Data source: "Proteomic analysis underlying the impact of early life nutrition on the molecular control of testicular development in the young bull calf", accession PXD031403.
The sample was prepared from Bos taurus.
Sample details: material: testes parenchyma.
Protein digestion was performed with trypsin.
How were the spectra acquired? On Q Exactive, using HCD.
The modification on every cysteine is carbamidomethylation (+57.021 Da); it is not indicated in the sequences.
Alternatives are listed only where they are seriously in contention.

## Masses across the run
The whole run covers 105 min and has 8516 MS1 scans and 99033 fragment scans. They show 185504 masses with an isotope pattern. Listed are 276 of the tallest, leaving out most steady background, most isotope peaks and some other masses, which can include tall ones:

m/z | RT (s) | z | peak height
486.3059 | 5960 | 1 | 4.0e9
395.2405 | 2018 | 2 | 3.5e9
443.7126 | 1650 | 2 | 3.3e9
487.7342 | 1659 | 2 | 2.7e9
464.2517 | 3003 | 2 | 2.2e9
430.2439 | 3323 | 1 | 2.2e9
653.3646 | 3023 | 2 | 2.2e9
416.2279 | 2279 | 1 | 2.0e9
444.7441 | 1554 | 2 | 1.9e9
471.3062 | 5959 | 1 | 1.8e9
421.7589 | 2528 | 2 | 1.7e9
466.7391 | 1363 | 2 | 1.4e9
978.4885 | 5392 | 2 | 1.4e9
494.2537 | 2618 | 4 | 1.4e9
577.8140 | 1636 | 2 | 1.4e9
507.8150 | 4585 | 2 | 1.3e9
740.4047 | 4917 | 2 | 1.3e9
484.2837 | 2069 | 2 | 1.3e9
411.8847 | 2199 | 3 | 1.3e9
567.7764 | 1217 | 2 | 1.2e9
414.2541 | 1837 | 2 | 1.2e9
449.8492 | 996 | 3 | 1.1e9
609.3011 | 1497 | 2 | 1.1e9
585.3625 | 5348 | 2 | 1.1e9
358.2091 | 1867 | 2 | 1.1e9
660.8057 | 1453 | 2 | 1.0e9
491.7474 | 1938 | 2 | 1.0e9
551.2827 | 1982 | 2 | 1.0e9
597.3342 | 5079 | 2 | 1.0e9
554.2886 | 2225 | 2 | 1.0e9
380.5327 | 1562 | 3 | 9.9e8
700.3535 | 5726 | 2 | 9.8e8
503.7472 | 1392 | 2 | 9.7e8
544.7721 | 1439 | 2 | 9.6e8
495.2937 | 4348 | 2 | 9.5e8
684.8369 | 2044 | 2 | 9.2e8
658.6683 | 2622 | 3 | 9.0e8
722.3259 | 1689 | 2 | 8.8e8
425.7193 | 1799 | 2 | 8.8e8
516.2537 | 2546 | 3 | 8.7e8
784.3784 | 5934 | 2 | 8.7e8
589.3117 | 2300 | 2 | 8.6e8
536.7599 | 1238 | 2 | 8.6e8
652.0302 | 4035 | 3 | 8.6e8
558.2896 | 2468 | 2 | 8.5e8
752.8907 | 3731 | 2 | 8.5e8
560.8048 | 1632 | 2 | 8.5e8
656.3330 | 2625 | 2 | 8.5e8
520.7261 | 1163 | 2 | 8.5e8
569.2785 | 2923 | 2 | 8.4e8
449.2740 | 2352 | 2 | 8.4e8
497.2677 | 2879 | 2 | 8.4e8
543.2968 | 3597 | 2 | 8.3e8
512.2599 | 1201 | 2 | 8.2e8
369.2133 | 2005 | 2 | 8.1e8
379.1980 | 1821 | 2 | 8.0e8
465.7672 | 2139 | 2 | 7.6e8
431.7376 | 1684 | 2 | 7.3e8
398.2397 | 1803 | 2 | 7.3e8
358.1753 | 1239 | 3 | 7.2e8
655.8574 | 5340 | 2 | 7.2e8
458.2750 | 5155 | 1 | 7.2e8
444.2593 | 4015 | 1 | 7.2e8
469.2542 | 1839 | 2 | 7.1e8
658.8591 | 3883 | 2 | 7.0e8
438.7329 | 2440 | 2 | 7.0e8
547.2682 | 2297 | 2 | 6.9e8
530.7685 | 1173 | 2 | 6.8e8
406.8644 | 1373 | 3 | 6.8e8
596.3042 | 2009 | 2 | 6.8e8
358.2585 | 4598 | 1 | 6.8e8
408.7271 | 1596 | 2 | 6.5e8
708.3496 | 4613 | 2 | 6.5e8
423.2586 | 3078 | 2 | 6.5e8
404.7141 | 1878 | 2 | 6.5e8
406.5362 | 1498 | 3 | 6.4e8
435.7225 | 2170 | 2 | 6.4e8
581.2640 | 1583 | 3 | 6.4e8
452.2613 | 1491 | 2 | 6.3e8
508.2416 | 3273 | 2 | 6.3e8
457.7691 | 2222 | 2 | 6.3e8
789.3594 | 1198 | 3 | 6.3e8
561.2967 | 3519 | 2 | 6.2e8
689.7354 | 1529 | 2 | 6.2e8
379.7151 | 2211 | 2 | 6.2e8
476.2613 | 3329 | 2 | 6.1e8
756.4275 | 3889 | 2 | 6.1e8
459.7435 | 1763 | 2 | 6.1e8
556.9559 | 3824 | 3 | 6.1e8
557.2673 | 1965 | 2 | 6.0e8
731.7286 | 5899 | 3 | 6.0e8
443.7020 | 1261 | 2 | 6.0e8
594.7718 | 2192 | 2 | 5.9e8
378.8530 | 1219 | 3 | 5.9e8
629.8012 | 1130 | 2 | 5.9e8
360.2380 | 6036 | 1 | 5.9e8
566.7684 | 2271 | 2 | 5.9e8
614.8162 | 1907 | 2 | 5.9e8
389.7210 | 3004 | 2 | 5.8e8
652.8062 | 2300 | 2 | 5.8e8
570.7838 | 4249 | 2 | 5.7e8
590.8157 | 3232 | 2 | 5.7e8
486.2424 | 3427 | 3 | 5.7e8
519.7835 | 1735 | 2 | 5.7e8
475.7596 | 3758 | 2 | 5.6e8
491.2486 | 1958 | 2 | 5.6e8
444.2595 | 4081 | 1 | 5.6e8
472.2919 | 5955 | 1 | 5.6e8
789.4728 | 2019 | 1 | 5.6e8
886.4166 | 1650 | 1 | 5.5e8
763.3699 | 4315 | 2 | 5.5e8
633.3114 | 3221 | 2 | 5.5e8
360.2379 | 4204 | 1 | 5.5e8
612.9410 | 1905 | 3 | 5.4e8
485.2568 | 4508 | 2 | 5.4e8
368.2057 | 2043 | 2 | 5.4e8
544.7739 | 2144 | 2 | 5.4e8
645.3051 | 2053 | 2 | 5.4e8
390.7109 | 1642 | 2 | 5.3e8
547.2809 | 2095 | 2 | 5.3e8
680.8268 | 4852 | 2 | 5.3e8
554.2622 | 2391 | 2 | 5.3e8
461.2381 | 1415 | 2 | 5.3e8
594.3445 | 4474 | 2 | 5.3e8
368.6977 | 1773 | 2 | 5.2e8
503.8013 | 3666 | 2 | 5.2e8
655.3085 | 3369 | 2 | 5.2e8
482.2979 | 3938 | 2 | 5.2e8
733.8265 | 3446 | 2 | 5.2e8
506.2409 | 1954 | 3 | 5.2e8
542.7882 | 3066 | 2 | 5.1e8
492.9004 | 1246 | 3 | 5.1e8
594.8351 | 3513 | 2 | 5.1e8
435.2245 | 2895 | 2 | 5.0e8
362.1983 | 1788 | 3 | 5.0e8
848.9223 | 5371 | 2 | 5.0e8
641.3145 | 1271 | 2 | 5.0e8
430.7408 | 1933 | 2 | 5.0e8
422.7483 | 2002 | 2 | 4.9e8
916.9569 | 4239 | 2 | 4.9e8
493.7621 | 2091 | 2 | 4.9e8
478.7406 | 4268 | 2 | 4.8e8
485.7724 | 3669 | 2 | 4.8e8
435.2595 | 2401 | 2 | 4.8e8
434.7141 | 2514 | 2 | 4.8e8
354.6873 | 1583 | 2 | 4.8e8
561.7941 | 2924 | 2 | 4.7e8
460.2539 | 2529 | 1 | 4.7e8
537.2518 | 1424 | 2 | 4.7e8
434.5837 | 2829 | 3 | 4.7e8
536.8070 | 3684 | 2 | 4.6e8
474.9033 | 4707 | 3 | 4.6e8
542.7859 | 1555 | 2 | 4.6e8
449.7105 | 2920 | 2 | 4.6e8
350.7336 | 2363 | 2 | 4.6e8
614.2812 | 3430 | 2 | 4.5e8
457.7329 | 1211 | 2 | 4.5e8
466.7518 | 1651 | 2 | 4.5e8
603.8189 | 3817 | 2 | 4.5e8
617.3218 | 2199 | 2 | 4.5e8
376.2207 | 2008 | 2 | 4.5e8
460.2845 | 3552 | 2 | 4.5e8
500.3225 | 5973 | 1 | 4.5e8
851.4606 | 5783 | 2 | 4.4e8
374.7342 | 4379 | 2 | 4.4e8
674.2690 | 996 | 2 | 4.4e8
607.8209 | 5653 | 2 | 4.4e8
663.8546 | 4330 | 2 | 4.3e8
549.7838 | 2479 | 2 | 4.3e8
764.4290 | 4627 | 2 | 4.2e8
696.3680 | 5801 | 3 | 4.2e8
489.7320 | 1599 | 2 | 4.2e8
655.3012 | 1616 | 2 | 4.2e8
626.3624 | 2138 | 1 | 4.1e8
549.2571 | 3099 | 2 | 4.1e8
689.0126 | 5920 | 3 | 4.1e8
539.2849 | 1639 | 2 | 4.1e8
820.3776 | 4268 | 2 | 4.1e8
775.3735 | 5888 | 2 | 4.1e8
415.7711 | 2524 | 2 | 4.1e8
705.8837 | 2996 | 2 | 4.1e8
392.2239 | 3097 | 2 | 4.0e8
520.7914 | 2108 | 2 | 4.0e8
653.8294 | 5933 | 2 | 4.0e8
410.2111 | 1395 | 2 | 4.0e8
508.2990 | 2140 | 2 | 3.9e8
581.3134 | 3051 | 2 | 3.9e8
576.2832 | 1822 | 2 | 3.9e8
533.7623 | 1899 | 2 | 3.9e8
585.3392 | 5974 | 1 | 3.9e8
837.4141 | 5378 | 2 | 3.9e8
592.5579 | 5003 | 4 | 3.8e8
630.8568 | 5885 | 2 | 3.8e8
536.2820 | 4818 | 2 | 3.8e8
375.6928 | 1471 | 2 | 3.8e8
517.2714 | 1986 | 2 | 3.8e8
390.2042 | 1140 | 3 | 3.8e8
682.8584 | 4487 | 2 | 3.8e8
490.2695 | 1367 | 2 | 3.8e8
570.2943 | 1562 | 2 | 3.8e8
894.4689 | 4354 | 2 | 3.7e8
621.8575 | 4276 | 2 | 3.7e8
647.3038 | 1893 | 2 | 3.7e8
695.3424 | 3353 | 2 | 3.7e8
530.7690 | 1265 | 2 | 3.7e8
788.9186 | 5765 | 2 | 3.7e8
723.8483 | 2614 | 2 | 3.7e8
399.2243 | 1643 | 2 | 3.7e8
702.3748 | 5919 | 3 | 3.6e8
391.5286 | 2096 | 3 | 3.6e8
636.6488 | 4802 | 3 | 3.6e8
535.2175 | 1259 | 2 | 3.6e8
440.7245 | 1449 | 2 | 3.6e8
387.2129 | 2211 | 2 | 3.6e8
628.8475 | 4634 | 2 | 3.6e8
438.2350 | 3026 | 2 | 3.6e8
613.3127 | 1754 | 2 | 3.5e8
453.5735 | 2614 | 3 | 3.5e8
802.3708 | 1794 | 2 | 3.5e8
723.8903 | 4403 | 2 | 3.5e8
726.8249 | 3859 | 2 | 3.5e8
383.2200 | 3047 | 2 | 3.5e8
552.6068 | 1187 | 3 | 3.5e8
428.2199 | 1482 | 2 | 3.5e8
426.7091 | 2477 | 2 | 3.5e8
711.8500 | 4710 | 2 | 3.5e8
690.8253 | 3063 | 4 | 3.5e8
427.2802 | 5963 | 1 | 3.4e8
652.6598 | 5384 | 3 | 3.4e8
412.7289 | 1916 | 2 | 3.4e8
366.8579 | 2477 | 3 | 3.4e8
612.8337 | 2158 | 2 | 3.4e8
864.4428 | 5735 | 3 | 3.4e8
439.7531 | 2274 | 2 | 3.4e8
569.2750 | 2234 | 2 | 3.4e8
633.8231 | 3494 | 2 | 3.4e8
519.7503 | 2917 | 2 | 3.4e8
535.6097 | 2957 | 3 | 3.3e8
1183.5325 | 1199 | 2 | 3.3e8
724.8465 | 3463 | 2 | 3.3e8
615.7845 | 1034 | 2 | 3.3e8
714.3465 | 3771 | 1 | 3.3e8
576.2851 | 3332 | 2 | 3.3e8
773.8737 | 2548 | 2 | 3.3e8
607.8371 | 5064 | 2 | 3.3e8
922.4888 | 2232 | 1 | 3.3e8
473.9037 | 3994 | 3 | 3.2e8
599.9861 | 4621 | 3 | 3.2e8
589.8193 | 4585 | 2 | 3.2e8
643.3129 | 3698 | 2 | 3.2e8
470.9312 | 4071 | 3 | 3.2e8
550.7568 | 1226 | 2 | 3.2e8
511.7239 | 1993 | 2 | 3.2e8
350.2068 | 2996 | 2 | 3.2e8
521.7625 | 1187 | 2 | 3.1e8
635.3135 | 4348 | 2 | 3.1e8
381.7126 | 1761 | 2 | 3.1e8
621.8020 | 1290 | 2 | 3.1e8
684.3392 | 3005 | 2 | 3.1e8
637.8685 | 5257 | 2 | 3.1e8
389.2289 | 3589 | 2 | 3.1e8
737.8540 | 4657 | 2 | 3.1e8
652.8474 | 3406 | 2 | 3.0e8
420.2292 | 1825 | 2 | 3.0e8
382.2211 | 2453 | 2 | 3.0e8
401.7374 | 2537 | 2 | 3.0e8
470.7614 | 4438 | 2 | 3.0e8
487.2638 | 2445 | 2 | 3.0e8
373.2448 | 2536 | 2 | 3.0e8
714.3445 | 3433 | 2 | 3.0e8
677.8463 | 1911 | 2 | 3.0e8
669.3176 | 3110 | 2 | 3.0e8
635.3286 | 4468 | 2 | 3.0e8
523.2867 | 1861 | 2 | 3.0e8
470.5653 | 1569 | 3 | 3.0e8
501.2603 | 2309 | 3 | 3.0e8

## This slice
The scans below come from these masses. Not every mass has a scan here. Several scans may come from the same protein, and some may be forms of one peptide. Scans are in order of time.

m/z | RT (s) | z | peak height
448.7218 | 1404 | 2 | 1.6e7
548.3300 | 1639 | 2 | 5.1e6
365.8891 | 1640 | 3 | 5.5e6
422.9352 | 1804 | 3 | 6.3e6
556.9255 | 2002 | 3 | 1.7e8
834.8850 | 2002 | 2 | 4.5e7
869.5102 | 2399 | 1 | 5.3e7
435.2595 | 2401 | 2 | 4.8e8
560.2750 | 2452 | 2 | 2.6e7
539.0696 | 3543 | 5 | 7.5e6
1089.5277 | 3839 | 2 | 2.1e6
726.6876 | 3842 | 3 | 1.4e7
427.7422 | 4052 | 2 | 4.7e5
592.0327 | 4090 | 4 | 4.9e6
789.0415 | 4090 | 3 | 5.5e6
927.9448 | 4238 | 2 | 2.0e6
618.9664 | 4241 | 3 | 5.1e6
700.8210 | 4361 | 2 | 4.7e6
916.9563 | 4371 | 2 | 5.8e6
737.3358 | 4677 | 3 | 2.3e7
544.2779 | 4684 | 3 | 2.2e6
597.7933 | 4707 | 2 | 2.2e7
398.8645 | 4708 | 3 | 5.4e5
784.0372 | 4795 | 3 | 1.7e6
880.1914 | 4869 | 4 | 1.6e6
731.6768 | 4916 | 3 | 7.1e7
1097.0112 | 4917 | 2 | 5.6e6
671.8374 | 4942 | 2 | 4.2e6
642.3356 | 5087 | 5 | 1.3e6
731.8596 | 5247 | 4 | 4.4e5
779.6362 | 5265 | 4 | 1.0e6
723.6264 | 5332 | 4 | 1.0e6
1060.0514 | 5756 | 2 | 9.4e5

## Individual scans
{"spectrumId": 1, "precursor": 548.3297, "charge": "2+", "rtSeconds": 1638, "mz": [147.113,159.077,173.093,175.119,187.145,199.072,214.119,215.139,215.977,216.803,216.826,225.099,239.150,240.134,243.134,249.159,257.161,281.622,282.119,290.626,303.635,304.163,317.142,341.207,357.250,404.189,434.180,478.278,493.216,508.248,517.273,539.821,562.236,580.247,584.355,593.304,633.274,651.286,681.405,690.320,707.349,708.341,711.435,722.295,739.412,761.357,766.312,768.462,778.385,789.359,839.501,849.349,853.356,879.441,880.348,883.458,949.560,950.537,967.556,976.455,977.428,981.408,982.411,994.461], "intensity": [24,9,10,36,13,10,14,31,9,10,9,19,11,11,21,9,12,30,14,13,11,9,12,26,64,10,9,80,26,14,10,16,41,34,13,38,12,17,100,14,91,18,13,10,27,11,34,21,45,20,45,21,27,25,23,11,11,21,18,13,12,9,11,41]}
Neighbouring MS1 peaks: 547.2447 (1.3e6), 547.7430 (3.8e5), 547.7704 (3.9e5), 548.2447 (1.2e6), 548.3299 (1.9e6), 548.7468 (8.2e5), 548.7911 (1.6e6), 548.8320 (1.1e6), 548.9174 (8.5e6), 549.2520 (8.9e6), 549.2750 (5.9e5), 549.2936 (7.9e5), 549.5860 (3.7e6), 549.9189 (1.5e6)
Annotated peaks: 147.11 is y1, 239.15 is b2-H2O, 240.13 is b2-NH3, 257.16 is b2, 357.25 is y3, 539.82 is parent-NH3²⁺, 711.44 is y7, 739.41 is b8, 768.46 is y8, 839.50 is y9, 950.54 is y10-NH3, 967.56 is y10
First choice: KQAGPASVPLK - secure
From: Protein disulfide-isomerase A3 (PDIA3, P38657)
Probable co-eluting peptide: HSGPNSADTANDGFVR, charge 3, m/z 548.92; its peaks: 175.12 is y1, 225.10 is b2, 282.12 is b3, 478.28 is y4, 493.22 is b5, 580.25 is b6, 593.30 is y5, 651.29 is b7, 707.35 is y6, 766.31 is b8, 778.39 is y7, 994.46 is y9

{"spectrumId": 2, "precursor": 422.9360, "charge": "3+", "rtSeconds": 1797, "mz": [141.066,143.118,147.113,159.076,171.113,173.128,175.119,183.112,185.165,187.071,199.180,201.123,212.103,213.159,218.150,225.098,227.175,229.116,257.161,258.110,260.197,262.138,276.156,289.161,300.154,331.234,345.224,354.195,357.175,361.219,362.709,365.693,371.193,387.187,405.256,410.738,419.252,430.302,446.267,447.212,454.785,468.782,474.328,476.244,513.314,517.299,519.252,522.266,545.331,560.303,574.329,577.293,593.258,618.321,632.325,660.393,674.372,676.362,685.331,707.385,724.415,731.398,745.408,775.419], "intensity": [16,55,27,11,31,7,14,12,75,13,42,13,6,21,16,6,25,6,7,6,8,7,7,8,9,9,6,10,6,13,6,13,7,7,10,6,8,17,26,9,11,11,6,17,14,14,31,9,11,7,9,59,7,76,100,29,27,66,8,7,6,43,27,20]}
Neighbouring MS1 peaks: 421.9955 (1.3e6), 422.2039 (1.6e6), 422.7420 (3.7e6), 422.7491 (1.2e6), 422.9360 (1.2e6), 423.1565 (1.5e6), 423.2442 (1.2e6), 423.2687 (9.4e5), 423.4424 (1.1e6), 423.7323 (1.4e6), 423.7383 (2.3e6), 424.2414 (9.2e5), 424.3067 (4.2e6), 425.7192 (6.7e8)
Annotated peaks: 147.11 is y1, 201.12 is y2-NH3, 218.15 is y2, 257.16 is b4²⁺, 331.23 is y3, 354.20 is b6-NH3²⁺, 362.71 is b6²⁺, 410.74 is b7-NH3²⁺, 419.25 is b7²⁺, 430.30 is y4, 468.78 is b8²⁺, 513.31 is b4, 707.39 is b6-NH3, 724.42 is b6
First choice: LRKDPNIVIAK - probable
From: Protein disulfide-isomerase A3 (PDIA3, P38657)

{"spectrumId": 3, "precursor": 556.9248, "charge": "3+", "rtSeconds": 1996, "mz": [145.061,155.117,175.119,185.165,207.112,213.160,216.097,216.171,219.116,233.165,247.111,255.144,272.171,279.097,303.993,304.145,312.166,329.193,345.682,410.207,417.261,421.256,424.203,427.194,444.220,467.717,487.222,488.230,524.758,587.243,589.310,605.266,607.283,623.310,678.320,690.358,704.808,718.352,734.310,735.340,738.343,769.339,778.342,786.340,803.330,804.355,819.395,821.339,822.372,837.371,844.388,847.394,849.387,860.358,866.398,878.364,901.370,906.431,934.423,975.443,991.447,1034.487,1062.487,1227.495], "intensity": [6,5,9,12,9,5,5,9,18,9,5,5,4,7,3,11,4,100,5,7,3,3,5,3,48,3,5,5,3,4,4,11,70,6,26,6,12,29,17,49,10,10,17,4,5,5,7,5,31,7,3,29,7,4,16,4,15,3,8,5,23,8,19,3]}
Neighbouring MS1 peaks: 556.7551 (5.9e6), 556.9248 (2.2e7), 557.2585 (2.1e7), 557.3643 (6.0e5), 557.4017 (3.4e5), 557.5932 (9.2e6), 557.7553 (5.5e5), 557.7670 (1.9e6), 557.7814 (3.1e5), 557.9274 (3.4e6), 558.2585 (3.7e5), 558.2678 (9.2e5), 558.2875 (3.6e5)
Annotated peaks: 145.06 is int. SG, 175.12 is y1, 216.10 is int. SGA, 233.17 is a2, 255.14 is y2-NH3, 272.17 is y2, 279.10 is int. YD, 304.15 is y5²⁺, 312.17 is y3-NH3, 329.19 is y3, 417.26 is b3, 424.20 is b7²⁺, 427.19 is y4-NH3, 444.22 is y4, 467.72 is b8²⁺, 487.22 is b9-H2O²⁺, 589.31 is b5, 607.28 is y5, 678.32 is y6, 690.36 is a6, 704.81 is y13²⁺, 718.35 is b6, 735.34 is y7, 769.34 is y14-H2O²⁺, 778.34 is y14²⁺, 819.40 is a7, 822.37 is y8, 847.39 is b7, 906.43 is a8, 934.42 is b8, 991.45 is b9, 1034.49 is a10, 1062.49 is b10
First choice: IFRDGEESGAYDGPR - secure
From: Protein disulfide-isomerase A3 (PDIA3, P38657)
Probable co-eluting peptide: M(ox)VQDSDFVR, charge 2, m/z 556.75; its peaks: 247.11 is b2, 421.26 is y3, 623.31 is y5, 738.34 is y6, 866.40 is y7

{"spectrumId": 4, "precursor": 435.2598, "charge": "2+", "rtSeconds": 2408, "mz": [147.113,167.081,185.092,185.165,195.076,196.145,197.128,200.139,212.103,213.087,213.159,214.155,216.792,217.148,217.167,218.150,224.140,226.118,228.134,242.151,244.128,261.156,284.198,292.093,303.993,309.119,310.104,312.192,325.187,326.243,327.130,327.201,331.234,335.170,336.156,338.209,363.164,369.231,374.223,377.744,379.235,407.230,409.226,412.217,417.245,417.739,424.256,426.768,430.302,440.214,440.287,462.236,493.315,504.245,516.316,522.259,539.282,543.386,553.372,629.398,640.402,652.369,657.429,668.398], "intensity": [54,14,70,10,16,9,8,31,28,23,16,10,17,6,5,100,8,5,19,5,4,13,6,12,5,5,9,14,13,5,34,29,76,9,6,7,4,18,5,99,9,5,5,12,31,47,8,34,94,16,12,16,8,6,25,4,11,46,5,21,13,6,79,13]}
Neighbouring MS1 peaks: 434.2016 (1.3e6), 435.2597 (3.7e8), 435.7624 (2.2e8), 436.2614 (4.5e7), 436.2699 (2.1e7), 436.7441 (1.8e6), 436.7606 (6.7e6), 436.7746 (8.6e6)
Compared with scan 2, this peptide measures about 397.28 Da lighter. Recurring here: scan 2's y1, y2, y3 and y4. Moved by the same mass: that scan's b6 to 327.13 (b3 here).
Annotated peaks: 147.11 is y1, 185.09 is a2, 185.17 is int. IV-CO, 195.08 is b2-H2O, 200.14 is y2-H2O, 212.10 is int. PN, 213.09 is b2, 213.16 is int. IV, 218.15 is y2, 228.13 is int. NI, 284.20 is int. VIA, 309.12 is b3-H2O, 310.10 is b3-NH3, 325.19 is int. PNI, 326.24 is int. IVI, 327.13 is b3, 327.20 is int. NIV, 331.23 is y3, 369.23 is y7-NH3²⁺, 377.74 is y7²⁺, 412.22 is a4, 424.26 is int. PNIV, 430.30 is y4, 440.21 is b4, 440.29 is int. NIVI, 522.26 is b5-NH3, 539.28 is b5, 543.39 is y5, 640.40 is y6-NH3, 652.37 is b6, 657.43 is y6
First choice: DPNIVIAK - secure
From: Protein disulfide-isomerase A3 (PDIA3, P38657)

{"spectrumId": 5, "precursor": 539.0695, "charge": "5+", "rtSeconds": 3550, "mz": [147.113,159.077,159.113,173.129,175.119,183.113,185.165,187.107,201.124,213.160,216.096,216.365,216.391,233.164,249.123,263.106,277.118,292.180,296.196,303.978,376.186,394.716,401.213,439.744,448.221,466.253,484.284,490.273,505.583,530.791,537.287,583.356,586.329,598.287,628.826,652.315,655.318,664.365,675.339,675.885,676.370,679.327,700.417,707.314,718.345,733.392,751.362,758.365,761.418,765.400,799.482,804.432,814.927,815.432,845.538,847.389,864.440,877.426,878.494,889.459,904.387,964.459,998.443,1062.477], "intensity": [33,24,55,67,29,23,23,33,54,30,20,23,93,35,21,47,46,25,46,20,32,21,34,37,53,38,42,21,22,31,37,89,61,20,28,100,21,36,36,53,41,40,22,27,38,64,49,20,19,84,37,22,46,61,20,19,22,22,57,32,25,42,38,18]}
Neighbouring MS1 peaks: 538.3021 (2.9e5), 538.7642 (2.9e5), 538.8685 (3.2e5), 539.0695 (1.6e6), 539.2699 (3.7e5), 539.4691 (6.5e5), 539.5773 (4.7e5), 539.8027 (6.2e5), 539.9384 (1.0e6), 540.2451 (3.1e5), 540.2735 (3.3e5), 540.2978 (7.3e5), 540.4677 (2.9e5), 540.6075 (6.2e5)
Annotated peaks: 147.11 is y1, 233.16 is a2, 292.18 is y5²⁺, 484.28 is y4, 583.36 is y5, 675.89 is y13²⁺, 718.35 is b6, 733.39 is y14²⁺, 814.93 is y15²⁺, 815.43 is y15²⁺+i, 847.39 is b7, 1062.48 is b10
First choice: IFRDGEESGAYDGPRTADGIVSHLK picked at isotope +1 - probable
From: Protein disulfide-isomerase A3 (PDIA3, P38657)

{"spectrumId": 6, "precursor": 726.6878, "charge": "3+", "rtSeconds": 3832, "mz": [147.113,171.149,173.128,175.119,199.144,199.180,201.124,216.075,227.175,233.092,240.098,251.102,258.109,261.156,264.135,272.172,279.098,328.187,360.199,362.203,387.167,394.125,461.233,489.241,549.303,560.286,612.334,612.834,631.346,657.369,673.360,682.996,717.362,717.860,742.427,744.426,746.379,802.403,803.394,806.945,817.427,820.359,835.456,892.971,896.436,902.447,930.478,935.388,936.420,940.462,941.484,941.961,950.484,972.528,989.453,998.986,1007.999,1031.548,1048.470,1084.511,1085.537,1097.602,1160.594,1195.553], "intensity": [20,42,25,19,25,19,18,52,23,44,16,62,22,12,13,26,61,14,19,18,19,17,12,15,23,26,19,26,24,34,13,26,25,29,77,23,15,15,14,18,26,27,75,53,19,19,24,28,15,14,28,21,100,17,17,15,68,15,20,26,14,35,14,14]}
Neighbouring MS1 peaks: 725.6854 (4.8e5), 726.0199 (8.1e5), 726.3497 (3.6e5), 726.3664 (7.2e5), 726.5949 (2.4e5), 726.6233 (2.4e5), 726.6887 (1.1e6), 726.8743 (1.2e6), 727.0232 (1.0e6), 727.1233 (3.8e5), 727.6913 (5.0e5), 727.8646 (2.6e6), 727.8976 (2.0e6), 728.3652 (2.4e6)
Annotated peaks: 147.11 is y1, 251.10 is a2, 261.16 is y2, 279.10 is b2, 362.20 is y3, 394.13 is b3, 657.37 is y11²⁺, 742.43 is y13²⁺, 806.95 is y14²⁺, 835.46 is y15²⁺, 892.97 is y16²⁺, 941.48 is y17-H2O²⁺, 950.48 is y17²⁺, 998.99 is y18-H2O²⁺, 1008.00 is y18²⁺
First choice: YDDDGEGITLFRPSHLTNK - secure
From: Protein disulfide-isomerase A3 (PDIA3, P38657)
Probable co-eluting peptide: VVEINHEDLGHDHVSHLDILAVQEGK, charge 4, m/z 726.62; its peaks: 199.14 is b2, 328.19 is b3, 461.23 is y4, 631.35 is y6, 744.43 is y7

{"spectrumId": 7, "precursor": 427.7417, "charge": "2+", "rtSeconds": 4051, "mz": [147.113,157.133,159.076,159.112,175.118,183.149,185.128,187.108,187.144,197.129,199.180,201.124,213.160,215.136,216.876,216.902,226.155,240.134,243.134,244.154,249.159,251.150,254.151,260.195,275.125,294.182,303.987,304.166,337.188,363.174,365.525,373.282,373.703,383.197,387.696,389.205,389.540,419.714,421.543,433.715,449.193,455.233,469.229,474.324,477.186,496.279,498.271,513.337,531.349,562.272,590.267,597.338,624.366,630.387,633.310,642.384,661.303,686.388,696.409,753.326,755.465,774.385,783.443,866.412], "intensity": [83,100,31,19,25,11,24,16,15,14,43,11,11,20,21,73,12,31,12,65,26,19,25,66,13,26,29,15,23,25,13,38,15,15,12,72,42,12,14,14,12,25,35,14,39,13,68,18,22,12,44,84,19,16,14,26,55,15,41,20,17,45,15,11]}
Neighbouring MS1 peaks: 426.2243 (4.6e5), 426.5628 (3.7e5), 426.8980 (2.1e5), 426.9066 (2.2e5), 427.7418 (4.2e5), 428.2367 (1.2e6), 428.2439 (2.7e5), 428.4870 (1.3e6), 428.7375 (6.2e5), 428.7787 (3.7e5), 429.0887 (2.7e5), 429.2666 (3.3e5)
Annotated peaks: 147.11 is y1, 159.08 is b2, 240.13 is b3-H2O, 294.18 is y2, 304.17 is int. VGF, 498.27 is y4, 597.34 is y5, 696.41 is y6, 783.44 is y7
First choice: ASVVGFFK - secure
From: Protein disulfide-isomerase A3 (PDIA3, P38657)

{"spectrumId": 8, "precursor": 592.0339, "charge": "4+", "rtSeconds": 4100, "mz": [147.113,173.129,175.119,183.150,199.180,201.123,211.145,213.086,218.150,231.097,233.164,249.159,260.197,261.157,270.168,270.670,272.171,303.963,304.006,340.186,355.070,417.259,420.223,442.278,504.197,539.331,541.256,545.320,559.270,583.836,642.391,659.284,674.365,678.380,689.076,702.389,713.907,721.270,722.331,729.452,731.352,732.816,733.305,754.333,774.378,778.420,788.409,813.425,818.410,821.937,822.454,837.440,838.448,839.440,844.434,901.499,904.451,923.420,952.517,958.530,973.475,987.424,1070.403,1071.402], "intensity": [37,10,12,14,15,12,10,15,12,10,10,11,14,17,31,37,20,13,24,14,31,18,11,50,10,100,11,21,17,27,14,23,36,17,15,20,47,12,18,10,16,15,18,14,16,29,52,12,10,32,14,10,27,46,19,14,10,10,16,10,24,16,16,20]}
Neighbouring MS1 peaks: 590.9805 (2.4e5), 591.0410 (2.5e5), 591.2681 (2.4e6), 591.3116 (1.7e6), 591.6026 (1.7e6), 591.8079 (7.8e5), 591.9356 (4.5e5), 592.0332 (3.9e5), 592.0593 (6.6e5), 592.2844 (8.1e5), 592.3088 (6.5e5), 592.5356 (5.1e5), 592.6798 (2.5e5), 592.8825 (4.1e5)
Annotated peaks: 147.11 is y1, 261.16 is y2, 417.26 is b3, 545.32 is b4, 659.28 is y11²⁺, 674.37 is b5, 732.82 is y12²⁺, 788.41 is b6, 901.50 is b7, 923.42 is y8-CH4SO, 987.42 is y8
First choice: RFIQENIFGICPHM(ox)TEDNK - secure
From: Protein disulfide-isomerase A3 (PDIA3, P38657)
Probable co-eluting peptide: PLELELCPGR, charge 2, m/z 592.31; its peaks: 175.12 is y1, 211.15 is b2, 340.19 is b3, 731.35 is y6, 844.43 is y7, 973.48 is y8

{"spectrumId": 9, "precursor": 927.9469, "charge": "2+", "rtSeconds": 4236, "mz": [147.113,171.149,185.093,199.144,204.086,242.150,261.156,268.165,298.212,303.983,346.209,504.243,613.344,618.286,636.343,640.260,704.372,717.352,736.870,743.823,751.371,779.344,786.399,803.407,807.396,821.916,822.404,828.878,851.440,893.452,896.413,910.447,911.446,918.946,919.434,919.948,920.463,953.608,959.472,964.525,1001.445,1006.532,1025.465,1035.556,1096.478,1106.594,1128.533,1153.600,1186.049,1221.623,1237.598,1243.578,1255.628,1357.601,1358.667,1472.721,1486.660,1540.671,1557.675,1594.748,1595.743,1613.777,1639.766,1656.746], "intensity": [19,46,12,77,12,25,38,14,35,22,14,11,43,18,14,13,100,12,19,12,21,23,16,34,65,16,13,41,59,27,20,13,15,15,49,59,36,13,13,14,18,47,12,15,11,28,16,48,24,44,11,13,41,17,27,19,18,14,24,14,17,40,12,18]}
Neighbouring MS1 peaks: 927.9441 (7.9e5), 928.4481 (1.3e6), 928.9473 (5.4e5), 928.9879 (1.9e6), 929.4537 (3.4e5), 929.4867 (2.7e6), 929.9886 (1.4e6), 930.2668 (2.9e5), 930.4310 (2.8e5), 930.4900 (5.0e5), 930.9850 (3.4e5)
Annotated peaks: 147.11 is y1, 171.15 is a2, 199.14 is b2, 261.16 is y2, 298.21 is b3, 504.24 is y4, 618.29 is y5, 717.35 is y6, 743.82 is y12²⁺, 779.34 is y13²⁺, 828.88 is y14²⁺, 896.41 is b8, 918.95 is parent-H2O²⁺, 919.43 is parent-NH3²⁺, 959.47 is y8, 1025.47 is b9, 1096.48 is y9, 1237.60 is b11, 1357.60 is y11, 1486.66 is y12, 1540.67 is y13-NH3, 1557.68 is y13, 1594.75 is b14, 1595.74 is b14+i, 1656.75 is y14
First choice: VVVAENFDEIVNNENK with a sodium ion in place of a proton (+21.982 Da); the site is not settled - probable
From: Protein disulfide-isomerase A3 (PDIA3, P38657)

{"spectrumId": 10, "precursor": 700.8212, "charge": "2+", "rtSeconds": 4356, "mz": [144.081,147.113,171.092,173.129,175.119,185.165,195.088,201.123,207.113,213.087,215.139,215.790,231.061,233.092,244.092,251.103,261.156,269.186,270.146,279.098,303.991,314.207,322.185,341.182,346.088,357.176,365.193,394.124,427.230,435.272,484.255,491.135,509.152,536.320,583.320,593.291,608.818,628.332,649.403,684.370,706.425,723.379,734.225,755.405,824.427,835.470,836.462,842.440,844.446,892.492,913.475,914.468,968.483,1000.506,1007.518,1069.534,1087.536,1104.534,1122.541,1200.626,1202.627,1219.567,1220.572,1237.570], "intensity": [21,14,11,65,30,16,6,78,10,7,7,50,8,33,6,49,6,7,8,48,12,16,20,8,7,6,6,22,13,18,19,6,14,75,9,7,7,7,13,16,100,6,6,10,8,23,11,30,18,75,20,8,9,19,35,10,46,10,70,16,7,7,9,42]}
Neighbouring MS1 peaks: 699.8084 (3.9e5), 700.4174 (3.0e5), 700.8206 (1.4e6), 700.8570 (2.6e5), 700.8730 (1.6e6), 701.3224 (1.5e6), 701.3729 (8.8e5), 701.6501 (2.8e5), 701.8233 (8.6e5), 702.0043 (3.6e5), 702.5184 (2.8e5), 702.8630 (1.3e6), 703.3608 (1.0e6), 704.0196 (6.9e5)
Annotated peaks: 175.12 is y1, 215.14 is int. IT, 231.06 is int. DD, 244.09 is int. GEG, 251.10 is a2, 279.10 is b2, 322.19 is y2, 346.09 is int. DDD, 357.18 is int. GEGI, 394.12 is b3, 435.27 is y3, 509.15 is b4, 536.32 is y4, 649.40 is y5, 706.43 is y6, 734.23 is b7-H2O, 835.47 is y7, 892.49 is y8, 1007.52 is y9, 1104.53 is y10-H2O, 1122.54 is y10, 1219.57 is y11-H2O, 1220.57 is y11-H2O+i, 1237.57 is y11
First choice: YDDDGEGITLFR - secure
From: Protein disulfide-isomerase A3 (PDIA3, P38657)

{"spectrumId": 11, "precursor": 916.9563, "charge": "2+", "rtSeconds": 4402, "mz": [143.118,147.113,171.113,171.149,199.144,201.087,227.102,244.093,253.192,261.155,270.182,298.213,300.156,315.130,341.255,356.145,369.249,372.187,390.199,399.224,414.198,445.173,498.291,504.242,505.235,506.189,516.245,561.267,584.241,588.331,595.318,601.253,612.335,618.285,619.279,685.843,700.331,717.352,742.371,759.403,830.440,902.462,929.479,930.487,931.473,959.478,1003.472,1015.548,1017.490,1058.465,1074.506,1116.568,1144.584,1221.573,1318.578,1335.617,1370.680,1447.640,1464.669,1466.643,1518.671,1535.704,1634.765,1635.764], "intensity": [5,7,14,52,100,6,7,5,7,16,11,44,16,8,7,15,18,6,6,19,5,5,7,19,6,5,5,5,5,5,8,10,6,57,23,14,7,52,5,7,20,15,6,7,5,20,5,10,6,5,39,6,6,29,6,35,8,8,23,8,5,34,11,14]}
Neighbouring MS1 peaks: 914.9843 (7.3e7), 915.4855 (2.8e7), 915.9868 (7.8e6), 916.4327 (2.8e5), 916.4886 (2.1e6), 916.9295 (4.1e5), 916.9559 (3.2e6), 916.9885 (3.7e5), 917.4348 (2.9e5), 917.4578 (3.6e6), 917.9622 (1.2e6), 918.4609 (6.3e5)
Against scan 9, this peptide measures about 21.98 Da lighter. The peaks in common include scan 9's b2, b3, y1, y2, y4, y5, y6 and y8. Moved by the same mass: scan 9's b9 to 1003.47, y9 to 1074.51, y11 to 1335.62, y12 to 1464.67, y13 to 1535.70.
Annotated peaks: 143.12 is int. VA-CO, 147.11 is y1, 171.11 is int. VA, 171.15 is a2, 199.14 is b2, 201.09 is int. AE, 244.09 is int. EN, 261.16 is y2, 270.18 is int. VVA, 298.21 is b3, 300.16 is int. VAE, 315.13 is int. AEN, 341.26 is a4, 369.25 is b4, 372.19 is y3-H2O, 390.20 is y3, 399.22 is int. VVAE, 414.20 is int. VAEN, 498.29 is b5, 504.24 is y4, 506.19 is int. ENFD, 601.25 is y5-NH3, 612.34 is b6, 618.29 is y5, 700.33 is y6-NH3, 717.35 is y6, 742.37 is b7-NH3, 759.40 is b7, 830.44 is y7, 959.48 is y8, 1003.47 is b9, 1074.51 is y9, 1221.57 is y10, 1335.62 is y11, 1447.64 is y12-NH3, 1464.67 is y12, 1518.67 is y13-NH3, 1535.70 is y13, 1634.77 is y14, 1635.76 is y14+i
First choice: VVVAENFDEIVNNENK - secure
From: Protein disulfide-isomerase A3 (PDIA3, P38657)

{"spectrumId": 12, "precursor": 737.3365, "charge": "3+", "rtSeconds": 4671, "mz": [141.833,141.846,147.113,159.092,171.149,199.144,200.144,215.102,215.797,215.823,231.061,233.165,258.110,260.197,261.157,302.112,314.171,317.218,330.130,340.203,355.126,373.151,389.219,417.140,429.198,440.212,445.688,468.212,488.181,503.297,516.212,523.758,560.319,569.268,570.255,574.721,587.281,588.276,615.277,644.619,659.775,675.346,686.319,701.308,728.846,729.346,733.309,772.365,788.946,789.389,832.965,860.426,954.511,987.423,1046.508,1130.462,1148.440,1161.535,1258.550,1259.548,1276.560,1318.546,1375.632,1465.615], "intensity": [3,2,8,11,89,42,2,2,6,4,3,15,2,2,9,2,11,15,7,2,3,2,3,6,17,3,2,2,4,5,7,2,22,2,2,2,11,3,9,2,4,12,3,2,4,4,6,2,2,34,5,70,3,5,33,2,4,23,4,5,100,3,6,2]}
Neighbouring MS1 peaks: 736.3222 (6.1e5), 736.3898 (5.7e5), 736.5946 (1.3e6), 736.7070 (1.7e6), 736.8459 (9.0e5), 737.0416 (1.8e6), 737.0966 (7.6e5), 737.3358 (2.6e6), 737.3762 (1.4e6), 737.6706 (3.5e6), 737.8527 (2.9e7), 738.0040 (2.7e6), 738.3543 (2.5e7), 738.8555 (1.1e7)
Annotated peaks: 147.11 is y1, 233.17 is a2, 261.16 is b2, 389.22 is b3, 574.72 is y9²⁺, 615.28 is b5-NH3, 659.78 is y11²⁺, 701.31 is y12-CH4SO²⁺, 733.31 is y12²⁺, 1148.44 is y9, 1318.55 is y11, 1465.62 is y12
First choice: FIQENIFGICPHM(ox)TEDN(deam)K - uncertain; FIQENIFGICP(ox)HMTEDN(deam)K - outside chance
From: Protein disulfide-isomerase A3 (PDIA3, P38657), if the peptide is right

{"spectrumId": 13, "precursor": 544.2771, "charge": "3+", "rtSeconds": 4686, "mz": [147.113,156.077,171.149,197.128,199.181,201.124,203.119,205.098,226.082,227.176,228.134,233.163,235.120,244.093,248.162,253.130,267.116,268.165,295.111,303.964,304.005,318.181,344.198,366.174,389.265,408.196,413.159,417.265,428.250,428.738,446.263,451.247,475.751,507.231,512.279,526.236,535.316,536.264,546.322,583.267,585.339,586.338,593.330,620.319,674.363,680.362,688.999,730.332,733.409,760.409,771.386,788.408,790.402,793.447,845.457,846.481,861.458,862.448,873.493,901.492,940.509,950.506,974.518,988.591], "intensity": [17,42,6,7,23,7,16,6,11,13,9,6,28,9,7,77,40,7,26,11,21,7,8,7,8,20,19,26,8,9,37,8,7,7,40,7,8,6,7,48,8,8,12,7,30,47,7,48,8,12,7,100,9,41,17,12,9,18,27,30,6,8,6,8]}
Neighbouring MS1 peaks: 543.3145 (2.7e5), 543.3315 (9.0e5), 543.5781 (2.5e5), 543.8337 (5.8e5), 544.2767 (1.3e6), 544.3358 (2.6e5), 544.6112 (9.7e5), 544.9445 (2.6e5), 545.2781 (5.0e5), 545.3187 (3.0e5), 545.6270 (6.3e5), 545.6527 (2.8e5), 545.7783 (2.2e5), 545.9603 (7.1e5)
Against scan 8, the neutral mass is about 734.30 Da lighter. Shared peaks include scan 8's b3, b5, b6 and b7. Moved by the same mass: that scan's y8 to 253.13 (y2 here).
Annotated peaks: 156.08 is y1, 235.12 is y2-H2O, 253.13 is y2, 318.18 is int. IFG, 389.27 is a3, 413.16 is y3, 417.27 is b3, 451.25 is b7²⁺, 526.24 is y4, 583.27 is y5, 674.36 is b5, 730.33 is y6, 760.41 is a6, 771.39 is b6-NH3, 788.41 is b6, 873.49 is a7, 901.49 is b7
First choice: RFIQENIFGICPH - secure
From: Protein disulfide-isomerase A3 (PDIA3, P38657)

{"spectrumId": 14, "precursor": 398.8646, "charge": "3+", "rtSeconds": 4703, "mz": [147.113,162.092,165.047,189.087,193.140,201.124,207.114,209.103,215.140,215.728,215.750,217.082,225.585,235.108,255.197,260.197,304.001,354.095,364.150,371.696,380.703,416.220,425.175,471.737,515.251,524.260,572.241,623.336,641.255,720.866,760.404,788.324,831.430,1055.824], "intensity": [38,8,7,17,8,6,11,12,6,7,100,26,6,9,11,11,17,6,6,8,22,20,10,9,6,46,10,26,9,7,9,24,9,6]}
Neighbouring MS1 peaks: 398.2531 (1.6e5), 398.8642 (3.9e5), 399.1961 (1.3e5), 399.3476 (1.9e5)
Annotated peaks: 147.11 is y1, 189.09 is int. SE-CO, 207.11 is a2, 209.10 is int. AH, 217.08 is int. SE, 235.11 is b2, 260.20 is y2, 364.15 is b3, 371.70 is y6-H2O²⁺, 380.70 is y6²⁺, 416.22 is y7²⁺, 425.18 is int. SEAH, 471.74 is y8-H2O²⁺, 515.25 is y9-H2O²⁺, 524.26 is y9²⁺, 572.24 is b5, 623.34 is y5, 760.40 is y6, 788.32 is b7, 831.43 is y7
First choice: FSEAHSEFLK - secure
From: Protein disulfide-isomerase A3 (PDIA3, P38657)

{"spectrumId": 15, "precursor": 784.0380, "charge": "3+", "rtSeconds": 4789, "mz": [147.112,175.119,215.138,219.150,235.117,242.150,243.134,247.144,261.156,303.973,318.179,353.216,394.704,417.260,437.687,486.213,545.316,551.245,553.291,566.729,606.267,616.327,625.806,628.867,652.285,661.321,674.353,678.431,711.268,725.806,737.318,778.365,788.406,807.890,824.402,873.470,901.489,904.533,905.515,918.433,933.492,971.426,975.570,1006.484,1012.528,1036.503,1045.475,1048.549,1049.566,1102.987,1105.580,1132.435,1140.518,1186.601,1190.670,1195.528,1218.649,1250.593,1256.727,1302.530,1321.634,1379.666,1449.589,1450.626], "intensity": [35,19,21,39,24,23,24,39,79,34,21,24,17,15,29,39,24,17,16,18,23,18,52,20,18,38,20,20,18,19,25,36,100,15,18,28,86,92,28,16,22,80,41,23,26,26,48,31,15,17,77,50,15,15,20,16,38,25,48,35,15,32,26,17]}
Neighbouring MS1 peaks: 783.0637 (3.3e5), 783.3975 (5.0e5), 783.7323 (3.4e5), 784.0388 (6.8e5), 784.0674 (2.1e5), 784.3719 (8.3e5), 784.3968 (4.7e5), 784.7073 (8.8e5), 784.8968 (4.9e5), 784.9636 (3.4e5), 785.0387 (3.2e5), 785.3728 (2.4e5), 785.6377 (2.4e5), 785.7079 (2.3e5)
Annotated peaks: nothing assigned
First choice: unassigned

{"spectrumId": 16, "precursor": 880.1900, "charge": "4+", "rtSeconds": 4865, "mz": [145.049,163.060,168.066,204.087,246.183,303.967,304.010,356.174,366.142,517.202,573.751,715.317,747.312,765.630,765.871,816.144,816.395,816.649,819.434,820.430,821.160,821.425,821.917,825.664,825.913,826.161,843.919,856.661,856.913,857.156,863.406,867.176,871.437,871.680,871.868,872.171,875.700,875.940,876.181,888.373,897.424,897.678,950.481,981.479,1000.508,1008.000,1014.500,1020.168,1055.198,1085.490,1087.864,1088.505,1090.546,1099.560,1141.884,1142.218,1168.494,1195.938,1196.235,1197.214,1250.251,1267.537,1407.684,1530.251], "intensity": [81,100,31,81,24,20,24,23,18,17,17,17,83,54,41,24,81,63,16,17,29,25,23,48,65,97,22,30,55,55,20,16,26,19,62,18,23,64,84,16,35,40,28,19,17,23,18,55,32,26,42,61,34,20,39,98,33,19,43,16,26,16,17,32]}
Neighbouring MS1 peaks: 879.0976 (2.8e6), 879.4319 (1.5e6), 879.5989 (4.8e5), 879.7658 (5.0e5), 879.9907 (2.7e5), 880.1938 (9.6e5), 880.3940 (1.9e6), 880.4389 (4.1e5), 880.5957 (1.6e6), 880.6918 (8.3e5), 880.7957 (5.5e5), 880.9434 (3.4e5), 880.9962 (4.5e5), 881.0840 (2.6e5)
Annotated peaks: 356.17 is b3, 825.66 is y29⁴⁺, 825.91 is y29⁴⁺+i, 826.16 is y29⁴⁺+2i, 875.70 is parent-H2O⁴⁺, 875.94 is parent-NH3⁴⁺, 950.48 is y17²⁺, 981.48 is b9-H2O, 1008.00 is y18²⁺
First choice: FAHTNVESLVNKYDDDGEGITLFRPSHLTNK - uncertain
From: Protein disulfide-isomerase A3 (PDIA3, P38657), if the peptide is right

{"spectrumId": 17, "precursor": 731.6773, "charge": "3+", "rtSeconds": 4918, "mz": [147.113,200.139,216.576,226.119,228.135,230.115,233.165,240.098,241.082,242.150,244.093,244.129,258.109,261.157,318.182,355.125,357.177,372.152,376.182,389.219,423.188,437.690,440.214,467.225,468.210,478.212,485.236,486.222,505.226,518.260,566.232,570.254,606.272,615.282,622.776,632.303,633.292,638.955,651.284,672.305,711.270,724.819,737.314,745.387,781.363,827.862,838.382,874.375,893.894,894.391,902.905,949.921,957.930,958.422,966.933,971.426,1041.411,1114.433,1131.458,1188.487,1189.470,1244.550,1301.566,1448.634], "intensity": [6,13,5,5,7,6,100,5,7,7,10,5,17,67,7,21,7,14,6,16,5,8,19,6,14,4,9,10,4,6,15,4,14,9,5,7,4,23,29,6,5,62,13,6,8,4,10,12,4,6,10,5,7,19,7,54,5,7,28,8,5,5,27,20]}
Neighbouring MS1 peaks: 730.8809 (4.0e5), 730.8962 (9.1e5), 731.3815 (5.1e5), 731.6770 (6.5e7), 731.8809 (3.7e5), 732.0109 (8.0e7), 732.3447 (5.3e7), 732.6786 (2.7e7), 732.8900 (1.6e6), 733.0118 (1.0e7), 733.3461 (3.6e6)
Annotated peaks: 147.11 is y1, 200.14 is int. NI-CO, 228.14 is int. NI, 230.12 is int. QE-CO, 233.17 is a2, 240.10 is int. QE-H2O, 242.15 is int. IQ, 244.09 is int. EN, 244.13 is y2-NH3, 258.11 is int. QE, 261.16 is b2, 318.18 is int. IFG, 357.18 is int. ENI, 372.15 is int. QEN, 376.18 is y3, 389.22 is b3, 437.69 is y7²⁺, 478.21 is int. FGIC, 485.24 is int. IQEN, 505.23 is y4, 518.26 is b4, 566.23 is y9²⁺, 606.27 is y5, 615.28 is b5-NH3, 622.78 is y10²⁺, 632.30 is b5, 651.28 is y11²⁺, 724.82 is y12²⁺, 737.31 is y6, 745.39 is b6, 781.36 is y13²⁺, 838.38 is y14²⁺, 874.38 is y7, 893.89 is y15-H2O²⁺, 894.39 is y15-NH3²⁺, 902.91 is y15²⁺, 957.93 is b16-H2O²⁺, 958.42 is b16-NH3²⁺, 966.93 is b16²⁺, 971.43 is y8, 1114.43 is y9-NH3, 1131.46 is y9, 1244.55 is y10, 1301.57 is y11, 1448.63 is y12
First choice: FIQENIFGICPHMTEDNK - secure
From: Protein disulfide-isomerase A3 (PDIA3, P38657)

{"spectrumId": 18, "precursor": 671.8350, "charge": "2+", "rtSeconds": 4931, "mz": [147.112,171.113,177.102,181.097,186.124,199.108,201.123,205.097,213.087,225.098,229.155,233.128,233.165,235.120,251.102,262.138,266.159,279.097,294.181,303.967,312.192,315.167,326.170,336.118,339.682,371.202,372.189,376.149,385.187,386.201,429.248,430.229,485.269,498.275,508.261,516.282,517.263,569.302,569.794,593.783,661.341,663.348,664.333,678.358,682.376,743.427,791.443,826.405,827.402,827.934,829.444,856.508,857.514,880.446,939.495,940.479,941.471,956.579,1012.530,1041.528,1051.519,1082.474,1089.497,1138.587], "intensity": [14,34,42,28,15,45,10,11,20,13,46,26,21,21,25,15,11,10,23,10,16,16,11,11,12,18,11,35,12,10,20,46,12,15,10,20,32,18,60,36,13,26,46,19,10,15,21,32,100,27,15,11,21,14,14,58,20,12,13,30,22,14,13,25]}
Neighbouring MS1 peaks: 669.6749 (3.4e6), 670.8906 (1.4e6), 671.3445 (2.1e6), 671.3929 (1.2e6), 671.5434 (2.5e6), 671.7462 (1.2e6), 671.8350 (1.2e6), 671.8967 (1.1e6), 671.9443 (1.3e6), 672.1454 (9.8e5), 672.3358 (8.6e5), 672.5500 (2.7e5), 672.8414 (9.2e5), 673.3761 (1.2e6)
Annotated peaks: 147.11 is y1, 177.10 is a2, 205.10 is b2, 262.14 is y2, 294.18 is int. PTI-H2O, 312.19 is int. PTI, 315.17 is y3-H2O, 385.19 is b4-H2O, 430.23 is y4, 498.28 is b5-H2O, 516.28 is b5, 517.26 is y5, 569.79 is y10²⁺, 661.34 is b6-H2O, 664.33 is y6, 826.41 is b7, 827.40 is y7, 940.48 is y8, 1041.53 is y9, 1138.59 is y10
First choice: GFPTIYFSPAN(deam)K - secure
From: Protein disulfide-isomerase A3 (PDIA3, P38657)

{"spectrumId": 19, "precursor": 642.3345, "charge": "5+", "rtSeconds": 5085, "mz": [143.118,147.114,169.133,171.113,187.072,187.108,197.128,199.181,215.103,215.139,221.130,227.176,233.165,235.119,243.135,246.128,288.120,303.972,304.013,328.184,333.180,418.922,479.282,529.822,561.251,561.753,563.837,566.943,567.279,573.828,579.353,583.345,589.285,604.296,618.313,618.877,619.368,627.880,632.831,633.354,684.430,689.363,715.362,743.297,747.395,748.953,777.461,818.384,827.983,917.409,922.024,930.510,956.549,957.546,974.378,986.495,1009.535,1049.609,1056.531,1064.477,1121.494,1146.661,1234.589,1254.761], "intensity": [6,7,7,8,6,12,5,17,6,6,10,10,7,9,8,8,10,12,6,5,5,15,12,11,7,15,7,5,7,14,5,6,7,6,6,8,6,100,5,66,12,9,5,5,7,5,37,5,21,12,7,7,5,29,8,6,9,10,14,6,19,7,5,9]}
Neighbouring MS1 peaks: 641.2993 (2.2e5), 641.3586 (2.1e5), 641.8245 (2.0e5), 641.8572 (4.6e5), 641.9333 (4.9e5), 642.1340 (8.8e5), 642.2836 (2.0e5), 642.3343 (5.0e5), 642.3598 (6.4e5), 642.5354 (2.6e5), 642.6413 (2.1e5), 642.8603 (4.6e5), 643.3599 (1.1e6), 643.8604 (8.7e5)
Annotated peaks: 143.12 is int. GL-CO, 147.11 is y1, 169.13 is int. PV-CO, 171.11 is int. GL, 187.07 is int. GE, 197.13 is int. PV, 215.14 is int. EL-CO, 221.13 is a2, 243.14 is int. EL, 288.12 is int. TGE, 333.18 is y3, 418.92 is y12³⁺, 529.82 is y10²⁺, 561.25 is b10²⁺, 561.75 is b10²⁺+i, 579.35 is y11²⁺, 618.88 is y12-H2O²⁺, 619.37 is y12-NH3²⁺, 627.88 is y12²⁺, 633.35 is y6, 684.43 is y13²⁺, 748.95 is y14²⁺, 777.46 is y15²⁺, 827.98 is y16²⁺, 917.41 is b8, 922.02 is y18²⁺, 1064.48 is b9, 1121.49 is b10, 1234.59 is b11, 1254.76 is y12
First choice: TFSHELSDFGLESTTGEIPVVAVRTAKGEK picked at isotope +2 - secure
From: Protein disulfide-isomerase A3 (PDIA3, P38657)

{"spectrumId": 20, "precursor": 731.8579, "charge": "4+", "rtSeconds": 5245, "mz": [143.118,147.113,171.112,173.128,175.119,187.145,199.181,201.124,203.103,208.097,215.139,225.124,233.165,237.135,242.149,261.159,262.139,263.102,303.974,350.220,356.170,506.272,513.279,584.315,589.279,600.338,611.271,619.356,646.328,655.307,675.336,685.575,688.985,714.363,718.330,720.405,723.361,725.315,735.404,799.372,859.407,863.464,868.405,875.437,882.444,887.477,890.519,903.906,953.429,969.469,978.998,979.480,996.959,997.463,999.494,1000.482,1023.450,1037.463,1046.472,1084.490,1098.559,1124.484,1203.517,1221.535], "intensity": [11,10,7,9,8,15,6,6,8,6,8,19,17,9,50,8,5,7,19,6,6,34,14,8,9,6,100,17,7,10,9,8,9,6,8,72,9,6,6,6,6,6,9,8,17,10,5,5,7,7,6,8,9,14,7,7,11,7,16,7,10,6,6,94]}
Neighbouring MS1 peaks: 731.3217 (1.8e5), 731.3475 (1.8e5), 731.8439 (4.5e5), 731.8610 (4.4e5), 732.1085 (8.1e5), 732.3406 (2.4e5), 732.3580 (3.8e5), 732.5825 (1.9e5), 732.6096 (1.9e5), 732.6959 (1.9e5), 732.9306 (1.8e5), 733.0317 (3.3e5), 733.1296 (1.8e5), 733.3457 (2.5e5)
Annotated peaks: 203.10 is y2, 356.17 is b3, 506.27 is y4, 619.36 is y5, 720.41 is y6, 799.37 is b7, 868.41 is b8-H2O, 890.52 is y8, 953.43 is b17²⁺, 999.49 is b9, 1037.46 is b19-H2O²⁺, 1046.47 is b19²⁺, 1098.56 is b10
First choice: FAHTNVESLVNKYDDDGEGITLFRPS - probable
From: Protein disulfide-isomerase A3 (PDIA3, P38657)

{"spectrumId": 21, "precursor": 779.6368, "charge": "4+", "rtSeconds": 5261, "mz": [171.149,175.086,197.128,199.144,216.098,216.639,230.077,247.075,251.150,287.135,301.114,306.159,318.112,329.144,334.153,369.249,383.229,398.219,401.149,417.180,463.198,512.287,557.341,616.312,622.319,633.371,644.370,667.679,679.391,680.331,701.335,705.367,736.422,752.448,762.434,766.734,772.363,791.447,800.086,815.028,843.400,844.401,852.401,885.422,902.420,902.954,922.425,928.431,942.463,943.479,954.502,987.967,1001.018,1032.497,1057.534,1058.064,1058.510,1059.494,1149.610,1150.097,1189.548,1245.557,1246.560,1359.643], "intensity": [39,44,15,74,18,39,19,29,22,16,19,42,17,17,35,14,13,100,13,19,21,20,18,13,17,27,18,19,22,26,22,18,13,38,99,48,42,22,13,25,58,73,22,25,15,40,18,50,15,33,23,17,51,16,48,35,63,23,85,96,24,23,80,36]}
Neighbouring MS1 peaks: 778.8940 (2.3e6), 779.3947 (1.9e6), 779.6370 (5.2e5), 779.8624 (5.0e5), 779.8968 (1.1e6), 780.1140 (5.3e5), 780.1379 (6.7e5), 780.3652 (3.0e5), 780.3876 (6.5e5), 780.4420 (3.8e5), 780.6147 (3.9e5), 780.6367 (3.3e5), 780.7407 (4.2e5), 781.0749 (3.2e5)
Annotated peaks: 247.08 is b2, 318.11 is b3, 401.15 is b4-H2O, 557.34 is y5, 644.37 is y6, 705.37 is y18³⁺, 766.73 is y20³⁺, 791.45 is y7, 843.40 is b16-H2O²⁺, 852.40 is b16²⁺, 954.50 is y8, 1149.61 is y20²⁺
First choice: MDATANDVPSPYEVRGFPTIYFSPANKK - probable
From: Protein disulfide-isomerase A3 (PDIA3, P38657)
Probable co-eluting peptide: VVIGMDVAASEFYR, charge 2, m/z 778.89; its peaks: 199.14 is b2, 369.25 is b4, 772.36 is y6, 942.46 is y8, 1245.56 is y11

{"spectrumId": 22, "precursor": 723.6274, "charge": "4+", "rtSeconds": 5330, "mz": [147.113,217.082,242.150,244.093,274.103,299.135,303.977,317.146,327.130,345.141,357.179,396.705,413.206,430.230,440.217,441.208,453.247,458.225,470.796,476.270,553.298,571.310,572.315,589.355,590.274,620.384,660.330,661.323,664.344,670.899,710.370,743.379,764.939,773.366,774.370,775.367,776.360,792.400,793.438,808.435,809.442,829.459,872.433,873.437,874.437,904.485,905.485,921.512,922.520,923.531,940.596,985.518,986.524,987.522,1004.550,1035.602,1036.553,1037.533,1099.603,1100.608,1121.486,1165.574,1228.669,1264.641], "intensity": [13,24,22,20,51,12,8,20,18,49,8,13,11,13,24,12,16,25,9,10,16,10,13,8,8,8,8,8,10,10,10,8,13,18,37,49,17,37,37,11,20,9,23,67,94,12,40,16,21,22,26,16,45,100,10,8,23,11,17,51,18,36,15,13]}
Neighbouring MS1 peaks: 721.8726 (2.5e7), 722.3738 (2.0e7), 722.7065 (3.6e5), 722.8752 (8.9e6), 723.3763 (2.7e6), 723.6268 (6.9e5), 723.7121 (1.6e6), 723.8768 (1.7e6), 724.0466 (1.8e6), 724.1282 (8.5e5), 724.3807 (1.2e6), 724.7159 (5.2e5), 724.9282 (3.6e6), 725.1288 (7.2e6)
Annotated peaks: 147.11 is y1, 470.80 is y9²⁺, 553.30 is y16³⁺, 620.38 is y12²⁺, 670.90 is y13²⁺, 764.94 is y15²⁺, 776.36 is b14²⁺, 829.46 is y16²⁺, 940.60 is y9, 1036.55 is y20-H2O²⁺, 1121.49 is b10
First choice: TFSHELSDFGLESTTGEIPVVAVRTAK - probable
From: Protein disulfide-isomerase A3 (PDIA3, P38657)
Probable co-eluting peptide: LHDINAQLVEDQGFLDTLK, charge 3, m/z 723.71; its peaks: 476.27 is y4, 589.36 is y5, 664.34 is b6, 792.40 is b7, 905.49 is b8, 1004.55 is b9, 1165.57 is y10, 1264.64 is y11

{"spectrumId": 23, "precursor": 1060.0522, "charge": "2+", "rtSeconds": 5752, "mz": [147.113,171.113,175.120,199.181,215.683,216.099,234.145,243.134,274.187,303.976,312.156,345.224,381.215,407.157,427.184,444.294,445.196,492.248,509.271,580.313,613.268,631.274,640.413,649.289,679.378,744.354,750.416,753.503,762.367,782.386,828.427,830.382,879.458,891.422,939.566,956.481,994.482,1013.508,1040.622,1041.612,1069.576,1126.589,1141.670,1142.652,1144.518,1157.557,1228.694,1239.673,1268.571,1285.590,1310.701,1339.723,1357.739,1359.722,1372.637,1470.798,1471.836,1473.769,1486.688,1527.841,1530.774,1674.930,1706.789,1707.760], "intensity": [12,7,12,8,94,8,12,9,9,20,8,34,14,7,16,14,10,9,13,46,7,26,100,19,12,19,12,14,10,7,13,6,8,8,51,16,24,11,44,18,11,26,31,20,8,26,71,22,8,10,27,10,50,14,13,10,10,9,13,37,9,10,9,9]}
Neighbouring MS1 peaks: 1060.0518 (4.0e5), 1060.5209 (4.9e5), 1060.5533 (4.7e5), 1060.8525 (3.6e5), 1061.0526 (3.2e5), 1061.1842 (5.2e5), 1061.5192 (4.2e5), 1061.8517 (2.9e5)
Annotated peaks: 171.11 is int. GL, 175.12 is y1, 243.13 is b2, 274.19 is y2, 312.16 is b3-H2O, 345.22 is y3, 407.16 is int. SDFG, 427.18 is b4-H2O, 444.29 is y4, 445.20 is b4, 631.27 is b6-H2O, 640.41 is y6, 649.29 is b6, 679.38 is y13²⁺, 744.35 is b7-H2O, 753.50 is y7, 762.37 is b7, 891.42 is b8, 939.57 is y9, 1040.62 is y10, 1141.67 is y11, 1228.69 is y12, 1339.72 is y13-H2O, 1357.74 is y13, 1470.80 is y14, 1527.84 is y15, 1674.93 is y16
First choice: ELSDFGLESTTGEIPVVAVR - secure
From: Protein disulfide-isomerase A3 (PDIA3, P38657)

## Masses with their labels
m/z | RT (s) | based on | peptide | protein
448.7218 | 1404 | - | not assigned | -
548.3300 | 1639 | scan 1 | KQAGPASVPLK | PDIA3
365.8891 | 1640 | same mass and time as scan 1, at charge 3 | KQAGPASVPLK | PDIA3
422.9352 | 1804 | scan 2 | LRKDPNIVIAK | PDIA3
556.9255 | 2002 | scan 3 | IFRDGEESGAYDGPR | PDIA3
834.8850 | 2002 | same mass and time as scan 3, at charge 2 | IFRDGEESGAYDGPR | PDIA3
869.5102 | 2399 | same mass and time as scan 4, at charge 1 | DPNIVIAK | PDIA3
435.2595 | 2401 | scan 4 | DPNIVIAK | PDIA3
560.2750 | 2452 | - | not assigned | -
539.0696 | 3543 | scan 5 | IFRDGEESGAYDGPRTADGIVSHLK picked at isotope +1 | PDIA3
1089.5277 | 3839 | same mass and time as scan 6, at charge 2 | YDDDGEGITLFRPSHLTNK | PDIA3
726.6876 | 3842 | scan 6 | YDDDGEGITLFRPSHLTNK | PDIA3
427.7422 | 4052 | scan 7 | ASVVGFFK | PDIA3
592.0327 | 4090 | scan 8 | RFIQENIFGICPHM(ox)TEDNK | PDIA3
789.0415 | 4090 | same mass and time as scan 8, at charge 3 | RFIQENIFGICPHM(ox)TEDNK | PDIA3
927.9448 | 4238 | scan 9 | VVVAENFDEIVNNENK, carrying a sodium ion in place of a proton (+21.982 Da) at an undetermined site | PDIA3
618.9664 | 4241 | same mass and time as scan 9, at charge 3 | VVVAENFDEIVNNENK + a sodium ion in place of a proton (+21.982 Da) (site open) | PDIA3
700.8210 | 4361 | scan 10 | YDDDGEGITLFR | PDIA3
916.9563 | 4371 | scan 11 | VVVAENFDEIVNNENK | PDIA3
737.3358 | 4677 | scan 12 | FIQENIFGICPHM(ox)TEDN(deam)K (only a guess) | PDIA3, if the peptide is right
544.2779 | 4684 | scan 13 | RFIQENIFGICPH | PDIA3
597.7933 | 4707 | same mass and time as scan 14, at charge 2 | FSEAHSEFLK | PDIA3
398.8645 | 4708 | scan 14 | FSEAHSEFLK | PDIA3
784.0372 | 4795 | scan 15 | not assigned | -
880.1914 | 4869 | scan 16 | FAHTNVESLVNKYDDDGEGITLFRPSHLTNK (uncertain) | PDIA3, if the peptide is right
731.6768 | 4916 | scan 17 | FIQENIFGICPHMTEDNK | PDIA3
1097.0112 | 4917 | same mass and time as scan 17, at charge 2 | FIQENIFGICPHMTEDNK | PDIA3
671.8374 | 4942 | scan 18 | GFPTIYFSPAN(deam)K | PDIA3
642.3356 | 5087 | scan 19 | TFSHELSDFGLESTTGEIPVVAVRTAKGEK picked at isotope +2 | PDIA3
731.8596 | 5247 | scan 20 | FAHTNVESLVNKYDDDGEGITLFRPS | PDIA3
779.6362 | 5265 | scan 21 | MDATANDVPSPYEVRGFPTIYFSPANKK | PDIA3
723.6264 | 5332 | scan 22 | TFSHELSDFGLESTTGEIPVVAVRTAK | PDIA3
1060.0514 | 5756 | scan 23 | ELSDFGLESTTGEIPVVAVR | PDIA3

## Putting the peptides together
- Scans 1, 2, 3, 4, 5, 6, 7, 8, 9, 10, 11, 13, 14, 17, 18, 19, 20, 21, 22 and 23: 19 peptides of Protein disulfide-isomerase A3 (PDIA3, P38657). These scans cover residues 105-140, 154-161, 164-173, 184-214, 234-252, 306-335, 380-395 and 423-461 of its 505 residues. Scans 12 and 16 may belong here too.